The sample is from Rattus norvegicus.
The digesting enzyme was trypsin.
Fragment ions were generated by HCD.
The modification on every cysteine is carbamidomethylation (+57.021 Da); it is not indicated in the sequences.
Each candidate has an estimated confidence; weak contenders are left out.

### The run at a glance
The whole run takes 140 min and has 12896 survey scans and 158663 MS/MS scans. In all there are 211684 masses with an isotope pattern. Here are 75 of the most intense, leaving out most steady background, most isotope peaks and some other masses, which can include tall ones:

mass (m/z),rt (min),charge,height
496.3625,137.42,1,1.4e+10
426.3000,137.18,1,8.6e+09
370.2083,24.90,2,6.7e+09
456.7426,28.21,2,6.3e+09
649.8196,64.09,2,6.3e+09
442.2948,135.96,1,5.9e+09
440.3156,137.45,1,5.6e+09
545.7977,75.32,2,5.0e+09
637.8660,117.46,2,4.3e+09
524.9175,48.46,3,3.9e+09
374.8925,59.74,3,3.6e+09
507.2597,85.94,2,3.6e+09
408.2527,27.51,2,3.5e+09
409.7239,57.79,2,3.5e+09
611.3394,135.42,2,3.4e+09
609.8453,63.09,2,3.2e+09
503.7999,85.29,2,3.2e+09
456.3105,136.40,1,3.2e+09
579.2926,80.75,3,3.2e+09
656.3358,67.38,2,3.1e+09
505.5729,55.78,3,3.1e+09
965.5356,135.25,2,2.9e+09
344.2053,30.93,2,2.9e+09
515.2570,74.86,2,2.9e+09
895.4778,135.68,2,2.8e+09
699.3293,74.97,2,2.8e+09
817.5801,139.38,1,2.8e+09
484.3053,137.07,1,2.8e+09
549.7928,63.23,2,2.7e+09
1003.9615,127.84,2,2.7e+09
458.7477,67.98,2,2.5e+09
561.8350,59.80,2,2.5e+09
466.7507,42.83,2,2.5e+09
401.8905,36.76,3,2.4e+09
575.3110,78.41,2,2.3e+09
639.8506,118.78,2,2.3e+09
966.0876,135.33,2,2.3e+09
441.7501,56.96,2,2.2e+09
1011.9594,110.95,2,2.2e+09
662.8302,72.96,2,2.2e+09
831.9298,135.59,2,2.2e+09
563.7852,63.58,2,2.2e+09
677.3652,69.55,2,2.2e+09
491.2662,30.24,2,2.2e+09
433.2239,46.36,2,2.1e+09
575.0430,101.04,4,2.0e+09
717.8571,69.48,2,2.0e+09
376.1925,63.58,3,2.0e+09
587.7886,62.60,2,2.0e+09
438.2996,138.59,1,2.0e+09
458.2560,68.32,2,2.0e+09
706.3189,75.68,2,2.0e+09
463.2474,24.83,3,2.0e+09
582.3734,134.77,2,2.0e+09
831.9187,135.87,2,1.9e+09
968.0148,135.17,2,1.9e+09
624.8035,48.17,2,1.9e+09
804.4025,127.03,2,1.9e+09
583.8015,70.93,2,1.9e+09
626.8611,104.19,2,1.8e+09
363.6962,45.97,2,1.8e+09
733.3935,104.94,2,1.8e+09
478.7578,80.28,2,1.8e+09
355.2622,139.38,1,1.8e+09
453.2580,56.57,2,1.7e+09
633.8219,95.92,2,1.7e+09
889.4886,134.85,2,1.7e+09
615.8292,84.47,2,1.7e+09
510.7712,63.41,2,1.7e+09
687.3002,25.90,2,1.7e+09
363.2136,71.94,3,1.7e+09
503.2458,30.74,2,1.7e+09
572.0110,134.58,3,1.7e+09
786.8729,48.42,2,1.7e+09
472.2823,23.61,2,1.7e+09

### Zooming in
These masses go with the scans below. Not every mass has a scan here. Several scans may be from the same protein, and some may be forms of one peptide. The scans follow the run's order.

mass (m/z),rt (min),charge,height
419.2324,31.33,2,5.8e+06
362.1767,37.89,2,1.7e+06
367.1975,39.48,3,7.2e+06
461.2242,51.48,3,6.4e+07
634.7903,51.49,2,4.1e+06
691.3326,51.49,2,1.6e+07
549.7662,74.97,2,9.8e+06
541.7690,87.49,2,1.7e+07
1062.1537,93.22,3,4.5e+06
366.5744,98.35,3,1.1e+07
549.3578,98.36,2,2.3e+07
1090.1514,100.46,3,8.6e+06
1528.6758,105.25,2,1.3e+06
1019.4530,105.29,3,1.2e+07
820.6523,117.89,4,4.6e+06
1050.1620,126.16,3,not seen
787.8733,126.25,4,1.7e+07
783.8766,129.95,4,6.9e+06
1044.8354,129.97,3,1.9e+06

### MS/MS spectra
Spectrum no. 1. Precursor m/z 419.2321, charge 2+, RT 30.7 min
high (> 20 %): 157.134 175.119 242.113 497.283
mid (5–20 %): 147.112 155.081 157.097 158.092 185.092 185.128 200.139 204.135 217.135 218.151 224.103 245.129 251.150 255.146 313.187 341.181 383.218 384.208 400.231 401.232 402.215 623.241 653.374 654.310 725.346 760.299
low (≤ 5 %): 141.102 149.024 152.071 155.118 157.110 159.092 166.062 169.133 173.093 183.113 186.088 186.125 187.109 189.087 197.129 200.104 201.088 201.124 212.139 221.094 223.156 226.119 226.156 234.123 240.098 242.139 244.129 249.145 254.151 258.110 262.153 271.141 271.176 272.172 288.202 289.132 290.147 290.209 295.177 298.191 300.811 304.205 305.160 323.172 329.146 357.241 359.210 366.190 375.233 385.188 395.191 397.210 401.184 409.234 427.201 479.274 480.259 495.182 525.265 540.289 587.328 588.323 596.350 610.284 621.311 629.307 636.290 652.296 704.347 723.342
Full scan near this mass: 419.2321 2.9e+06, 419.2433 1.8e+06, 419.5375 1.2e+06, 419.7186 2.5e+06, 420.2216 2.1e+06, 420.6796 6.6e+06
Peptide: SPGVPPQR
Reliability: secure
Labelled peaks: y1 at 175.119, y4 at 497.283, b3 at 242.113, a4 at 313.187, y6 at 653.374, a2 at 157.097, b2 at 185.092, internal PG at 155.081, y1-NH3 at 158.092, b4 at 341.181, b3-H2O at 224.103, y3 at 400.231, internal PGV at 254.151, y4-NH3 at 480.259, b4-H2O at 323.172, internal PQ at 226.119, internal VP at 197.129, y4++ at 249.145, y4-H2O at 479.274, y5 at 596.350, y1-H2O at 157.110, internal VP-CO at 169.133

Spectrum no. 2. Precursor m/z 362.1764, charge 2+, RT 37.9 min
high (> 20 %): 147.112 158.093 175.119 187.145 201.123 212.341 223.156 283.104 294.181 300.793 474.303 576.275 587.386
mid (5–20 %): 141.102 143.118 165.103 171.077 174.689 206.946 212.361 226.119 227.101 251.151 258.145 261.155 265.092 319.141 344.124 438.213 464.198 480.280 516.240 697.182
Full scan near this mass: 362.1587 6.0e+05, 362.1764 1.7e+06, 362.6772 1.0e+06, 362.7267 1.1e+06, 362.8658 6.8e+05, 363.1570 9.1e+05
Peptide: no confident match

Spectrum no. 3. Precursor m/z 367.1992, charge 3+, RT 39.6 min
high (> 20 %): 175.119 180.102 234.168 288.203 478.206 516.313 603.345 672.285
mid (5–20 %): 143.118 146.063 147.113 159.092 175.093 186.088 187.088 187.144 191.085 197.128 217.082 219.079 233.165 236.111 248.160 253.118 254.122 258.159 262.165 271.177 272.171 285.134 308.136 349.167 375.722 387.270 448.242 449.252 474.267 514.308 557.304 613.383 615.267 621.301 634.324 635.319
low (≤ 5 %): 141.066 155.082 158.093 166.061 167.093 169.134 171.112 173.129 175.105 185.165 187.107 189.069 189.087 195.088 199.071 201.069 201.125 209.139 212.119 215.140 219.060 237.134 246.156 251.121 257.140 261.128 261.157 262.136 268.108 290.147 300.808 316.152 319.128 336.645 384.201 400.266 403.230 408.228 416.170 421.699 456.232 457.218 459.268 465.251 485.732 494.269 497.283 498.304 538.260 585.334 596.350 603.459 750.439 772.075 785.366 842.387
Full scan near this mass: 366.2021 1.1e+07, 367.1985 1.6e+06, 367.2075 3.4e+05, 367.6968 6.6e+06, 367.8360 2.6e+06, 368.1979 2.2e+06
Peptide: AMFHVNKPR
Reliability: probable
Labelled peaks: y1 at 175.119, y5 at 613.383, y4 at 514.308, a2 at 175.093, y2 at 272.171, y6++ at 375.722, y7++ at 449.252, y6 at 750.439, y1-NH3 at 158.093, y3 at 400.266, y5-NH3 at 596.350, y4-NH3 at 497.283
Likely interfering peptide: MGAGLGHGMDR, 3+, precursor 367.84. Ions: b2 at 189.069, y2 at 290.147, y4 at 478.206, y5 at 615.267, y6 at 672.285, y7 at 785.366, y8 at 842.387

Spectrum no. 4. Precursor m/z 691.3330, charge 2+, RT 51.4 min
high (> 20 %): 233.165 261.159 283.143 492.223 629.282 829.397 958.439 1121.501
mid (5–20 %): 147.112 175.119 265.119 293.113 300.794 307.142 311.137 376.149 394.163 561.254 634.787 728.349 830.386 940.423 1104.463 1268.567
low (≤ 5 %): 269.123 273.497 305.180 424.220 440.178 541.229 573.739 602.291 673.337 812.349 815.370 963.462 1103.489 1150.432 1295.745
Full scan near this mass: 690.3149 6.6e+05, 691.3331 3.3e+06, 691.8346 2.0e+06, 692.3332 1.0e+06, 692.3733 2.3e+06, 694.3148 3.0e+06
Peptide: IFYETVHGQCK
Reliability: secure
Labelled peaks: a2 at 233.165, y9 at 1121.501, b2 at 261.159, y5 at 629.282, y4 at 492.223, y8 at 958.439, y7 at 829.397, internal FY-CO at 283.143, y2 at 307.142, y10 at 1268.567, y6 at 728.349, y1 at 147.112, internal YE at 293.113, y8-H2O at 940.423, internal FY at 311.137, y10++ at 634.787, internal YE-CO at 265.119, y9-NH3 at 1104.463, y9++ at 561.254, internal FYE at 440.178, b3 at 424.220, y9-H2O at 1103.489, internal FYET at 541.229

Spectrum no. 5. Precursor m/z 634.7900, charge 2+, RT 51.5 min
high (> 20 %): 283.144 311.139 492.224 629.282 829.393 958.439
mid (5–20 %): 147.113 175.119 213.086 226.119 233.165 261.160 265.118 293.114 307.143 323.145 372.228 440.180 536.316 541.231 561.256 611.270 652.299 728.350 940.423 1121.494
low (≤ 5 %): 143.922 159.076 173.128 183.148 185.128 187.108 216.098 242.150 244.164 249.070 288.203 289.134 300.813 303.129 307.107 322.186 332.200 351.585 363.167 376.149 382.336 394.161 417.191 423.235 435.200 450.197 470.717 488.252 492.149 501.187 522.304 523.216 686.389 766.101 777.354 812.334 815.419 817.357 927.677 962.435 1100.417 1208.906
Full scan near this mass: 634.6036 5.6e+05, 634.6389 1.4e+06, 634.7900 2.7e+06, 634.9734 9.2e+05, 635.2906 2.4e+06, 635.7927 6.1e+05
Compared with scan 4, the neutral mass is about 113.09 Da lighter. The two peak together, so the shorter may have broken off the longer in the ion source. Shared peaks include that scan's y2, y4, y5, y6, y7, y8, y9 and y9++. Moved by the same mass: scan 4's b3 to 311.139 (b2 here).
Peptide: FYETVHGQCK
Reliability: secure
Labelled peaks: a2 at 283.144, y5 at 629.282, y8 at 958.439, y4 at 492.224, y7 at 829.393, b2 at 311.139, y2 at 307.143, y6 at 728.350, y1 at 147.113, y9 at 1121.494, y8-H2O at 940.423, internal YE at 293.114, b3 at 440.180, internal HGQ at 323.145, y9++ at 561.256, b4 at 541.231, internal YE-CO at 265.118, internal YET-H2O at 376.149, y3-H2O at 417.191, internal YET at 394.161, b8 at 962.435, y3 at 435.200, y8-H2O++ at 470.717, y2-H2O at 289.134, b6 at 777.354, b4-H2O at 523.216

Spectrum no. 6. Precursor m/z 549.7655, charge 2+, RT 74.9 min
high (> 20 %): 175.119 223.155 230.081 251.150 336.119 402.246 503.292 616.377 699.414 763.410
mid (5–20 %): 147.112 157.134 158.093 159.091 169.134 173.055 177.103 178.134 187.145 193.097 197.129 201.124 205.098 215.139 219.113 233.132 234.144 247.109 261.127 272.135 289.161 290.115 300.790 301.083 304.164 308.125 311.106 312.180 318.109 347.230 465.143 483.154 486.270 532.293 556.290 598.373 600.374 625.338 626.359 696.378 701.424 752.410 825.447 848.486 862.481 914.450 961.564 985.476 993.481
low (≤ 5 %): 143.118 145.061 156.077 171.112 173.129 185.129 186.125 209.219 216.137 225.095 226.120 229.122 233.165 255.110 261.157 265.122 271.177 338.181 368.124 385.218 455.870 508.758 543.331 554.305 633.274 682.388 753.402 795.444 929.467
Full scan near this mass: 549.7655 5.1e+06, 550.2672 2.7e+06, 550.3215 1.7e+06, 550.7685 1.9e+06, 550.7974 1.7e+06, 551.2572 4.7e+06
Peptide: DGYM[Oxidation]LTLNR
Reliability: secure
Labelled peaks: y5 at 616.377, y4 at 503.292, y6-CH4SO at 699.414, y6 at 763.410, y1 at 175.119, b3 at 336.119, y3 at 402.246, y2-NH3 at 272.135, y2 at 289.161, internal YM[Oxidation] at 311.106, b4 at 483.154, b3-H2O at 318.109, internal M[Oxidation]L-CO at 233.132, internal LT-CO at 187.145, y4-NH3 at 486.270, y1-NH3 at 158.093, b2 at 173.055, internal LT at 215.139, b4-H2O at 465.143, a3 at 308.125, y7-CH4SO at 862.481, internal M[Oxidation]L at 261.127, internal LT-H2O at 197.129, y3-NH3 at 385.218, a2 at 145.061
Likely interfering peptide: HLFTGPVLSK, 2+, precursor 549.82. Ions: y1 at 147.112, y2 at 234.144, b2 at 251.150, y3 at 347.230, b5 at 556.290, y6 at 600.374, b7 at 752.410, y8 at 848.486, y9 at 961.564

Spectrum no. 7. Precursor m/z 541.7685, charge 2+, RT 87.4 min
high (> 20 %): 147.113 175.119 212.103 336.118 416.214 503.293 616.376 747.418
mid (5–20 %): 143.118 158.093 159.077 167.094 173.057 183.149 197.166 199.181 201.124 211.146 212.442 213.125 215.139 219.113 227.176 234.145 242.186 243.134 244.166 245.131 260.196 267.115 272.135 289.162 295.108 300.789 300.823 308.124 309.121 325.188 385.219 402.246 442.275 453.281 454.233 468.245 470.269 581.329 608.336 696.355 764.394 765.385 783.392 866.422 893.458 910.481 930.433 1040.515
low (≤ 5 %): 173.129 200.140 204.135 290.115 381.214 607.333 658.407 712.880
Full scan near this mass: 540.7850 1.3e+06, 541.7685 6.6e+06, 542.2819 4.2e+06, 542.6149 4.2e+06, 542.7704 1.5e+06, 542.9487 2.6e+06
Relative to scan 6, the neutral mass is about 15.99 Da lighter. Shared peaks include scan 6's b2, b3, y1, y2, y3, y4 and y5. Moved by the same mass: scan 6's y6 to 747.418.
Peptide: DGYMLTLNR
Reliability: secure
Labelled peaks: y5 at 616.376, y6 at 747.418, y4 at 503.293, b3 at 336.118, y1 at 175.119, y3 at 402.246, y2-NH3 at 272.135, y2 at 289.162, a3 at 308.124, internal ML at 245.131, internal LT at 215.139, y1-NH3 at 158.093, b2 at 173.057, y7 at 910.481, y3-NH3 at 385.219, y7-NH3 at 893.458
Likely interfering peptide: KIPNIEM[Oxidation]SDLSFSK, 3+, precursor 542.28. Ions: y1 at 147.113, y2 at 234.145, b2 at 242.186, y3 at 381.214, b4 at 453.281, y4 at 468.245, y5 at 581.329, y6 at 696.355, y7 at 783.392

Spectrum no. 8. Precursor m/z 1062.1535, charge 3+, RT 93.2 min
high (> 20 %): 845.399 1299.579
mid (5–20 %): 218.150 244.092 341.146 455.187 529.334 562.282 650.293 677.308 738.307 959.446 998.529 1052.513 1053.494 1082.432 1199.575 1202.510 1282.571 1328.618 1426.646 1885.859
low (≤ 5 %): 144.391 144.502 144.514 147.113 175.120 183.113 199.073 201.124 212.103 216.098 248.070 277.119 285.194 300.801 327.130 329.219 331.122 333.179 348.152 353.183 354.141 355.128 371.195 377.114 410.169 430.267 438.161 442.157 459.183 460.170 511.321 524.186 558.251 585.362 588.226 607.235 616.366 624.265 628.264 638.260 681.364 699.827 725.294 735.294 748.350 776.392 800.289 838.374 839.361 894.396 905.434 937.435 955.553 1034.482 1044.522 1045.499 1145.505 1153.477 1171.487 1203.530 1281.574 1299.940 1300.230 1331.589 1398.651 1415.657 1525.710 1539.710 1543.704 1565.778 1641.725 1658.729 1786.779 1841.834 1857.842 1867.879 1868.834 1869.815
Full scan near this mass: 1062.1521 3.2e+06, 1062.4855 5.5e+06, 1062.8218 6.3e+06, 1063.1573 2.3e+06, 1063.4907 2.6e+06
Peptide: KTVTVSCEFFESQDQVPGGENPADTQDAK
Reliability: secure
Labelled peaks: y13 at 1299.579, y8 at 845.399, y13++ at 650.293, b5 at 529.334, b16 at 1885.859, b11 at 1328.618, y5 at 562.282, b9 at 1052.513, internal PGGEN at 455.187, b10 at 1199.575, y9 at 959.446, internal QD at 244.092, b26++ at 1426.646, y2 at 218.150, y6 at 677.308, y12 at 1202.510, internal ENP at 341.146, y13-NH3 at 1282.571, y13-H2O at 1281.574, internal SQD at 331.122, internal SQ at 216.098, b5-H2O at 511.321, b8 at 905.434, y11 at 1145.505, y14 at 1398.651, b14 at 1658.729, b12 at 1415.657, internal SQDQ at 459.183, internal SCE at 377.114, b3 at 329.219, y3 at 333.179, b4 at 430.267, b6 at 616.366, b15 at 1786.779, internal NP at 212.103, y1 at 147.113, internal SC at 248.070, internal EF at 277.119, b16-NH3 at 1868.834, y2-NH3 at 201.124, b16-H2O at 1867.879, b13-H2O at 1525.710, b9-H2O at 1034.482, b13 at 1543.704, y16 at 1641.725, y7 at 748.350, b7 at 776.392, internal ESQD at 460.170, y14++ at 699.827

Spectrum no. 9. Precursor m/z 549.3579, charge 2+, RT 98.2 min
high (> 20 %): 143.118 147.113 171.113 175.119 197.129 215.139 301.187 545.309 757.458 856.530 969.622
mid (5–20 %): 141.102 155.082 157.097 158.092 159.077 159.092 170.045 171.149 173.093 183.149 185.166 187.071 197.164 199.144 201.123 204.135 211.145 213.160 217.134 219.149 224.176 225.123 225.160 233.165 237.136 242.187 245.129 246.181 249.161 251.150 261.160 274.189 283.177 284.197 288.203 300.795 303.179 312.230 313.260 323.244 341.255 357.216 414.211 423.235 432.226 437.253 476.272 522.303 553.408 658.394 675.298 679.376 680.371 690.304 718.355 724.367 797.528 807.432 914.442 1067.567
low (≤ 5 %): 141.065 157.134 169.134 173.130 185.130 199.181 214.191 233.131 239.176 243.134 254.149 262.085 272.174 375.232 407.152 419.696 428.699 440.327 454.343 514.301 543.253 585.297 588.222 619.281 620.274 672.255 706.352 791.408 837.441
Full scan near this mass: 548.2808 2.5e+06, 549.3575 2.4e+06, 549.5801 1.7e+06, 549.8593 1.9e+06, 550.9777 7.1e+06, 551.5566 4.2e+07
Peptide: KLVVLPFPGK
Reliability: secure
Labelled peaks: y3 at 301.187, y5 at 545.309, y1 at 147.113, y8 at 856.530, y9 at 969.622, y7 at 757.458, y6 at 658.394, b7 at 797.528, y2 at 204.135, b5 at 553.408, b2 at 242.187, b3 at 341.255, b3-H2O at 323.244, internal LVV at 312.230, b2-H2O at 224.176, b2-NH3 at 225.160, y3-H2O at 283.177, a3 at 313.260, b4 at 440.327, a2 at 214.191
Likely interfering peptide: ATIHVSDIQELYVR, 3+, precursor 548.63. Ions: b2 at 173.093, y1 at 175.119, y2 at 274.189, b4 at 423.235, y3 at 437.253, b5 at 522.303, y5 at 679.376, b7 at 724.367, y6 at 807.432

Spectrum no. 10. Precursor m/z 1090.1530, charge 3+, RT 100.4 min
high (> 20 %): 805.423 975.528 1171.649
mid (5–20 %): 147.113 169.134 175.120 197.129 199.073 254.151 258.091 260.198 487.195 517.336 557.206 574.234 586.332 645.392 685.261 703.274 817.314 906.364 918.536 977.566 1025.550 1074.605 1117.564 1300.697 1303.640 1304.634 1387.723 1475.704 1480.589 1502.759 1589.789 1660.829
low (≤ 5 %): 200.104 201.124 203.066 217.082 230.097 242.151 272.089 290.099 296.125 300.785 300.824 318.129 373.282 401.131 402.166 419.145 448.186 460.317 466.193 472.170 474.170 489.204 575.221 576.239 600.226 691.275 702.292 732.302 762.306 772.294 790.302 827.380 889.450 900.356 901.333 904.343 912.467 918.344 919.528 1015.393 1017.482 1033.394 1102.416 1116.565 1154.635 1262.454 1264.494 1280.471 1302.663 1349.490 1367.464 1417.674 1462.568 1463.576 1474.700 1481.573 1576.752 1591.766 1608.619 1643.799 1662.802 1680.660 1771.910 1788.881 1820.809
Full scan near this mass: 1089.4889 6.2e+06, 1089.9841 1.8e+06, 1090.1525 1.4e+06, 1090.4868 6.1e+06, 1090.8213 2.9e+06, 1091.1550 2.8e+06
Peptide: ESPCTQSQDSCSLQASDSEPVGLCQGSLIK
Reliability: secure
Labelled peaks: y11 at 1171.649, y9 at 975.528, y7 at 805.423, internal PCTQ at 487.195, y15 at 1589.789, y13 at 1387.723, internal PV-CO at 169.134, b6 at 703.274, y16 at 1660.829, y1 at 147.113, y11++ at 586.332, y5 at 517.336, y14 at 1502.759, internal PC at 258.091, b6-H2O at 685.261, y12 at 1300.697, b13 at 1480.589, internal PV at 197.129, internal PVG at 254.151, y10 at 1074.605, b2-H2O at 199.073, y6 at 645.392, y2 at 260.198, b5-H2O at 557.206, internal PCTQS at 574.234, b13-H2O isotope at 1463.576, b14 at 1608.619, b9 at 1033.394, b13-H2O at 1462.568, internal PC-CO at 230.097, internal DS at 203.066, internal SDS-H2O at 272.089, b12-H2O at 1349.490, y4 at 460.317, y11-NH3 at 1154.635, b8-NH3 at 901.333, b12 at 1367.464, b7 at 790.302, b11 at 1280.471, internal QASD at 402.166, a7 at 762.306, b11-H2O at 1262.454, b7-H2O at 772.294, b5 at 575.221, internal QA at 200.104, b8 at 918.344, b10-H2O at 1102.416, internal SDSE at 419.145, b2 at 217.082, b9-H2O at 1015.393, internal SL at 201.124, y17 at 1788.881, internal SDS at 290.099, internal PCTQSQ at 702.292, internal LQ at 242.151, y3 at 373.282, b4 at 474.170, y16-NH3 at 1643.799, internal SCSL at 448.186, b8-H2O at 900.356, b3-H2O at 296.125

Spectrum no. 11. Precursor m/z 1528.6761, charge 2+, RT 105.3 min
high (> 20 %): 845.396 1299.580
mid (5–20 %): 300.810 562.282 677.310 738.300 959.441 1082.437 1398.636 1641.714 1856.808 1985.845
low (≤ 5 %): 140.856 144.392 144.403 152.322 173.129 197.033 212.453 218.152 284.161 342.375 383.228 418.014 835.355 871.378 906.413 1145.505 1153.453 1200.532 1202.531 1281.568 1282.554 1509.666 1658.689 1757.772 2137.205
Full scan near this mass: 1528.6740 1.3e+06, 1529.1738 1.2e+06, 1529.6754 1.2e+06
Against scan 8, the neutral mass is about 128.10 Da lighter. The peaks in common include that scan's y6, y8, y9, y11, y12, y13, y14 and y16. Moved by the same mass: scan 8's b11 to 1200.532 (b10 here), b15 to 1658.689 (b14 here), b16 to 1757.772 (b15 here).
Peptide: TVTVSCEFFESQDQVPGGENPADTQDAK
Reliability: probable
Labelled peaks: y13 at 1299.580, y8 at 845.396, y9 at 959.441, y18 at 1856.808, y16 at 1641.714, y5 at 562.282, y19 at 1985.845, y6 at 677.310, y14 at 1398.636, b4-H2O at 383.228, y13-NH3 at 1282.554, y13-H2O at 1281.568, b15 at 1757.772, y15-NH3 at 1509.666, b8-H2O at 906.413, b10 at 1200.532, y11 at 1145.505, y2 at 218.152, b14 at 1658.689, b3-H2O at 284.161, y12 at 1202.531, a2 at 173.129

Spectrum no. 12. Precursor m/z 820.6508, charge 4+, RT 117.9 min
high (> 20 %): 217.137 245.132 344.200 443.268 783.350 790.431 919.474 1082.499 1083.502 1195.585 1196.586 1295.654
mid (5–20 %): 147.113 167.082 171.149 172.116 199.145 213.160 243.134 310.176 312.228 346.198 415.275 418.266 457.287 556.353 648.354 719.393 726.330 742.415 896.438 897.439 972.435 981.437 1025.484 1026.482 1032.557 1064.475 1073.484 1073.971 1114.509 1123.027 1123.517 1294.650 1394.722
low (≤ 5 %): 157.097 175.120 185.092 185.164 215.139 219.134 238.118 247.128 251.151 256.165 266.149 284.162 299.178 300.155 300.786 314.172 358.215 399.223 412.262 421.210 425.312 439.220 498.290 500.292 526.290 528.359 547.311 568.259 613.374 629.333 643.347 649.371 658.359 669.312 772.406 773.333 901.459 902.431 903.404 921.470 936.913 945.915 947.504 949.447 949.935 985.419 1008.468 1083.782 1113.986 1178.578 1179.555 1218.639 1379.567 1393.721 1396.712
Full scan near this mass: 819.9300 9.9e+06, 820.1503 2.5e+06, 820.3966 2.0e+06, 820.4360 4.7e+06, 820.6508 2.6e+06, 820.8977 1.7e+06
Peptide: KIHSM[Oxidation]CPDCPHPVDLSAPSVLEAATESLAK as its M+3 isotope
Reliability: probable
Labelled peaks: y23-NH3++ at 1195.585, y9 at 919.474, y8 at 790.431, y7 at 719.393, b17++ at 981.437, b19-H2O++ at 1064.475, y10 at 1032.557, y6 at 648.354, b17-H2O++ at 972.435, y1 at 147.113, y4 at 418.266, b19++ at 1073.484, b20-NH3++ at 1114.509, y5 at 547.311, b16-H2O++ at 936.913, internal PSV-H2O at 266.149, y9-H2O at 901.459, b16++ at 945.915, b11 at 1379.567, b8 at 985.419, y13++ at 658.359, internal PSV at 284.162, b21++ at 1179.555, internal PSVLE at 526.290, internal LEA at 314.172

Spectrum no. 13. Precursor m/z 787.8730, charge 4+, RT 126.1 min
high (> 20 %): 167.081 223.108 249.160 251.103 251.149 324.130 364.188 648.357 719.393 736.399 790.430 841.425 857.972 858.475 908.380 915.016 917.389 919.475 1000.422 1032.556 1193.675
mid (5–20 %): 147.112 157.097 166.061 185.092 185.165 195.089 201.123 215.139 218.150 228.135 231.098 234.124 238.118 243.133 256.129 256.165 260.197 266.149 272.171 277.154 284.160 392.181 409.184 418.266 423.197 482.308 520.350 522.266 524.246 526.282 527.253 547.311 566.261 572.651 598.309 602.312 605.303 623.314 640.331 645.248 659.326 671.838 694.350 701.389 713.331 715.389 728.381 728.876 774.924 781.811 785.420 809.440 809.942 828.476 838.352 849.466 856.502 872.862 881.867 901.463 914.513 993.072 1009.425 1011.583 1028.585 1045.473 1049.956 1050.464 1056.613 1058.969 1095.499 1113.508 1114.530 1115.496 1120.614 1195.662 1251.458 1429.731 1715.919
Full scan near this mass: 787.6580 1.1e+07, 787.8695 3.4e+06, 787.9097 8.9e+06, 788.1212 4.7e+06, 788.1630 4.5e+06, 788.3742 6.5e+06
Peptide: IHSM[Oxidation]CPDCPHPVDLSAPSVLEAATESLAK
Reliability: secure
Labelled peaks: y8 at 790.430, y9 at 919.475, b16++ at 917.389, y7 at 719.393, y6 at 648.357, b18-H2O++ at 1000.422, y10 at 1032.556, b2 at 251.149, b16-H2O++ at 908.380, b19-H2O++ isotope at 1050.464, y4 at 418.266, b15-H2O++ at 872.862, b18++ at 1009.425, b19++ at 1058.969, y5 at 547.311, y2 at 218.150, y9-H2O at 901.463, b19-H2O++ at 1049.956, b15++ at 881.867, b14++ at 838.352, y1 at 147.112, internal SAP at 256.129, y7-H2O at 701.389, internal PSV at 284.160, b20++ at 1115.496, internal PSV-H2O at 266.149, y2-NH3 at 201.123, b10 at 1251.458, y15-NH3++ at 728.876, y15-H2O++ at 728.381, b13++ at 781.811, y16-NH3++ at 785.420, b5 at 645.248, internal SAP-H2O at 238.118

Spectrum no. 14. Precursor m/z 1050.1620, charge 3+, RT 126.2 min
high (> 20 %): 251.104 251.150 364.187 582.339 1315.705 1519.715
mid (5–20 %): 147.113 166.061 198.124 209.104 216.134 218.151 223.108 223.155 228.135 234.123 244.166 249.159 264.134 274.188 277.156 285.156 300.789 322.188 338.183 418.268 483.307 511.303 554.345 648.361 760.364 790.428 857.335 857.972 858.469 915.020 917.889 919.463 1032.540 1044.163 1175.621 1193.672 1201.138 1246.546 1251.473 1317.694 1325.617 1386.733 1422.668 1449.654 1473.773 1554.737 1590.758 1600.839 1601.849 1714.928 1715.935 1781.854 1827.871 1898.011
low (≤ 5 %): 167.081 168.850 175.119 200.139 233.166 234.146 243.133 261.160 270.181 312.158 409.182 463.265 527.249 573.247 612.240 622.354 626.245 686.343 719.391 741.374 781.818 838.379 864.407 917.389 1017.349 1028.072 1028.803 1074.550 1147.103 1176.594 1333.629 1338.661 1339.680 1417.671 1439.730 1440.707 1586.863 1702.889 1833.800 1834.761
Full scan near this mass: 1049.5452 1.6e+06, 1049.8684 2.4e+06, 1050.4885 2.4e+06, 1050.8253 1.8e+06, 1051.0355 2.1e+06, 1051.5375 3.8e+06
The same neutral mass as scan 13, in a different charge state and at about the same time. Recurring here: that scan's y1, y2, y4, y6, y7, y8, y9 and y10.
Peptide: IHSM[Oxidation]CPDCPHPVDLSAPSVLEAATESLAK
Reliability: secure
Labelled peaks: b2 at 251.150, y13 at 1315.705, a2 at 223.155, y15 at 1473.773, b10 at 1251.473, y10 at 1032.540, b3 at 338.183, y14 at 1386.733, y27++ at 1449.654, y19 at 1898.011, y8 at 790.428, y9 at 919.463, b16++ isotope at 917.889, y2 at 218.151, y1 at 147.113, b7 at 857.335, y4 at 418.268, p-H2O+++ at 1044.163, y6 at 648.361, internal PVD at 312.158, b8 at 1017.349, y27-CH4SO++ at 1417.671, b10++ at 626.245, y16 at 1586.863, b13++ at 781.818, y2-H2O at 200.139, b16++ at 917.389, y7 at 719.391, b16 at 1833.800

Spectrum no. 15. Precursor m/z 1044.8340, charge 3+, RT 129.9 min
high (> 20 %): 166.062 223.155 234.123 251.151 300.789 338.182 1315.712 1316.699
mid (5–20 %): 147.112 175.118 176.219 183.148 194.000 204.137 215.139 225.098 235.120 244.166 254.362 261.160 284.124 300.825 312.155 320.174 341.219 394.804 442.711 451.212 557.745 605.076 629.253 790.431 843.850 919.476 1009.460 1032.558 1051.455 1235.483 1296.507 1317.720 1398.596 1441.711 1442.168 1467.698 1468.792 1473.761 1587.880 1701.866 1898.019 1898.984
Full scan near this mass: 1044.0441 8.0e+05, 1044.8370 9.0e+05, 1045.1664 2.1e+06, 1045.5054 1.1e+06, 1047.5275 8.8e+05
Against scan 13, this peptide measures about 15.98 Da lighter. Recurring here: scan 13's b2, y1, y8, y9 and y10. Moved by the same mass: scan 13's b5 to 629.253, b10 to 1235.483.
Peptide: IHSMCPDCPHPVDLSAPSVLEAATESLAK
Reliability: probable
Labelled peaks: b2 at 251.151, y13 at 1315.712, b3 at 338.182, a2 at 223.155, y10 at 1032.558, y1 at 147.112, b5 at 629.253, y15 at 1473.761, y19 at 1898.019, b10 at 1235.483, internal PH at 235.120, y9 at 919.476, y8 at 790.431, b4-H2O at 451.212, b3-H2O at 320.174, internal PVD at 312.155, internal HS at 225.098

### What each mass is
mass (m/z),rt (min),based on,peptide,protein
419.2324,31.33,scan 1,SPGVPPQR,Fetub
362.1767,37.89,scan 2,no label,-
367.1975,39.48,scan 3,AMFHVNKPR,Fetub
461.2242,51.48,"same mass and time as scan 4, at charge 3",IFYETVHGQCK,Fetub
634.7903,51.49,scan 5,FYETVHGQCK,Fetub
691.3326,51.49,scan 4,IFYETVHGQCK,Fetub
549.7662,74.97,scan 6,DGYM[Oxidation]LTLNR,Fetub
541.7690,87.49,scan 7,DGYMLTLNR,Fetub
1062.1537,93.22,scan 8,KTVTVSCEFFESQDQVPGGENPADTQDAK,Fetub
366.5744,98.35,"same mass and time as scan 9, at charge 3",KLVVLPFPGK,Fetub
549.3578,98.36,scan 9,KLVVLPFPGK,Fetub
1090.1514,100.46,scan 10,ESPCTQSQDSCSLQASDSEPVGLCQGSLIK,Fetub
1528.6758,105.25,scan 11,TVTVSCEFFESQDQVPGGENPADTQDAK,Fetub
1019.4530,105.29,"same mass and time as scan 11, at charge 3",TVTVSCEFFESQDQVPGGENPADTQDAK,Fetub
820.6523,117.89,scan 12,KIHSM[Oxidation]CPDCPHPVDLSAPSVLEAATESLAK as its M+3 isotope,Fetub
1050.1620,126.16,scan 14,IHSM[Oxidation]CPDCPHPVDLSAPSVLEAATESLAK,Fetub
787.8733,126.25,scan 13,IHSM[Oxidation]CPDCPHPVDLSAPSVLEAATESLAK,Fetub
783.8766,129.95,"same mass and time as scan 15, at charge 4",IHSMCPDCPHPVDLSAPSVLEAATESLAK,Fetub
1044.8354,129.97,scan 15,IHSMCPDCPHPVDLSAPSVLEAATESLAK,Fetub

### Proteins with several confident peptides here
- Scans 1, 3, 4, 5, 6, 7, 8, 9, 10, 11, 12, 13, 14 and 15: 11 peptides of Fetuin-B (Fetub, Q9QX79). These scans cover residues 61-69, 111-130, 149-178, 214-251, 254-282 and 353-362 of its 378 residues.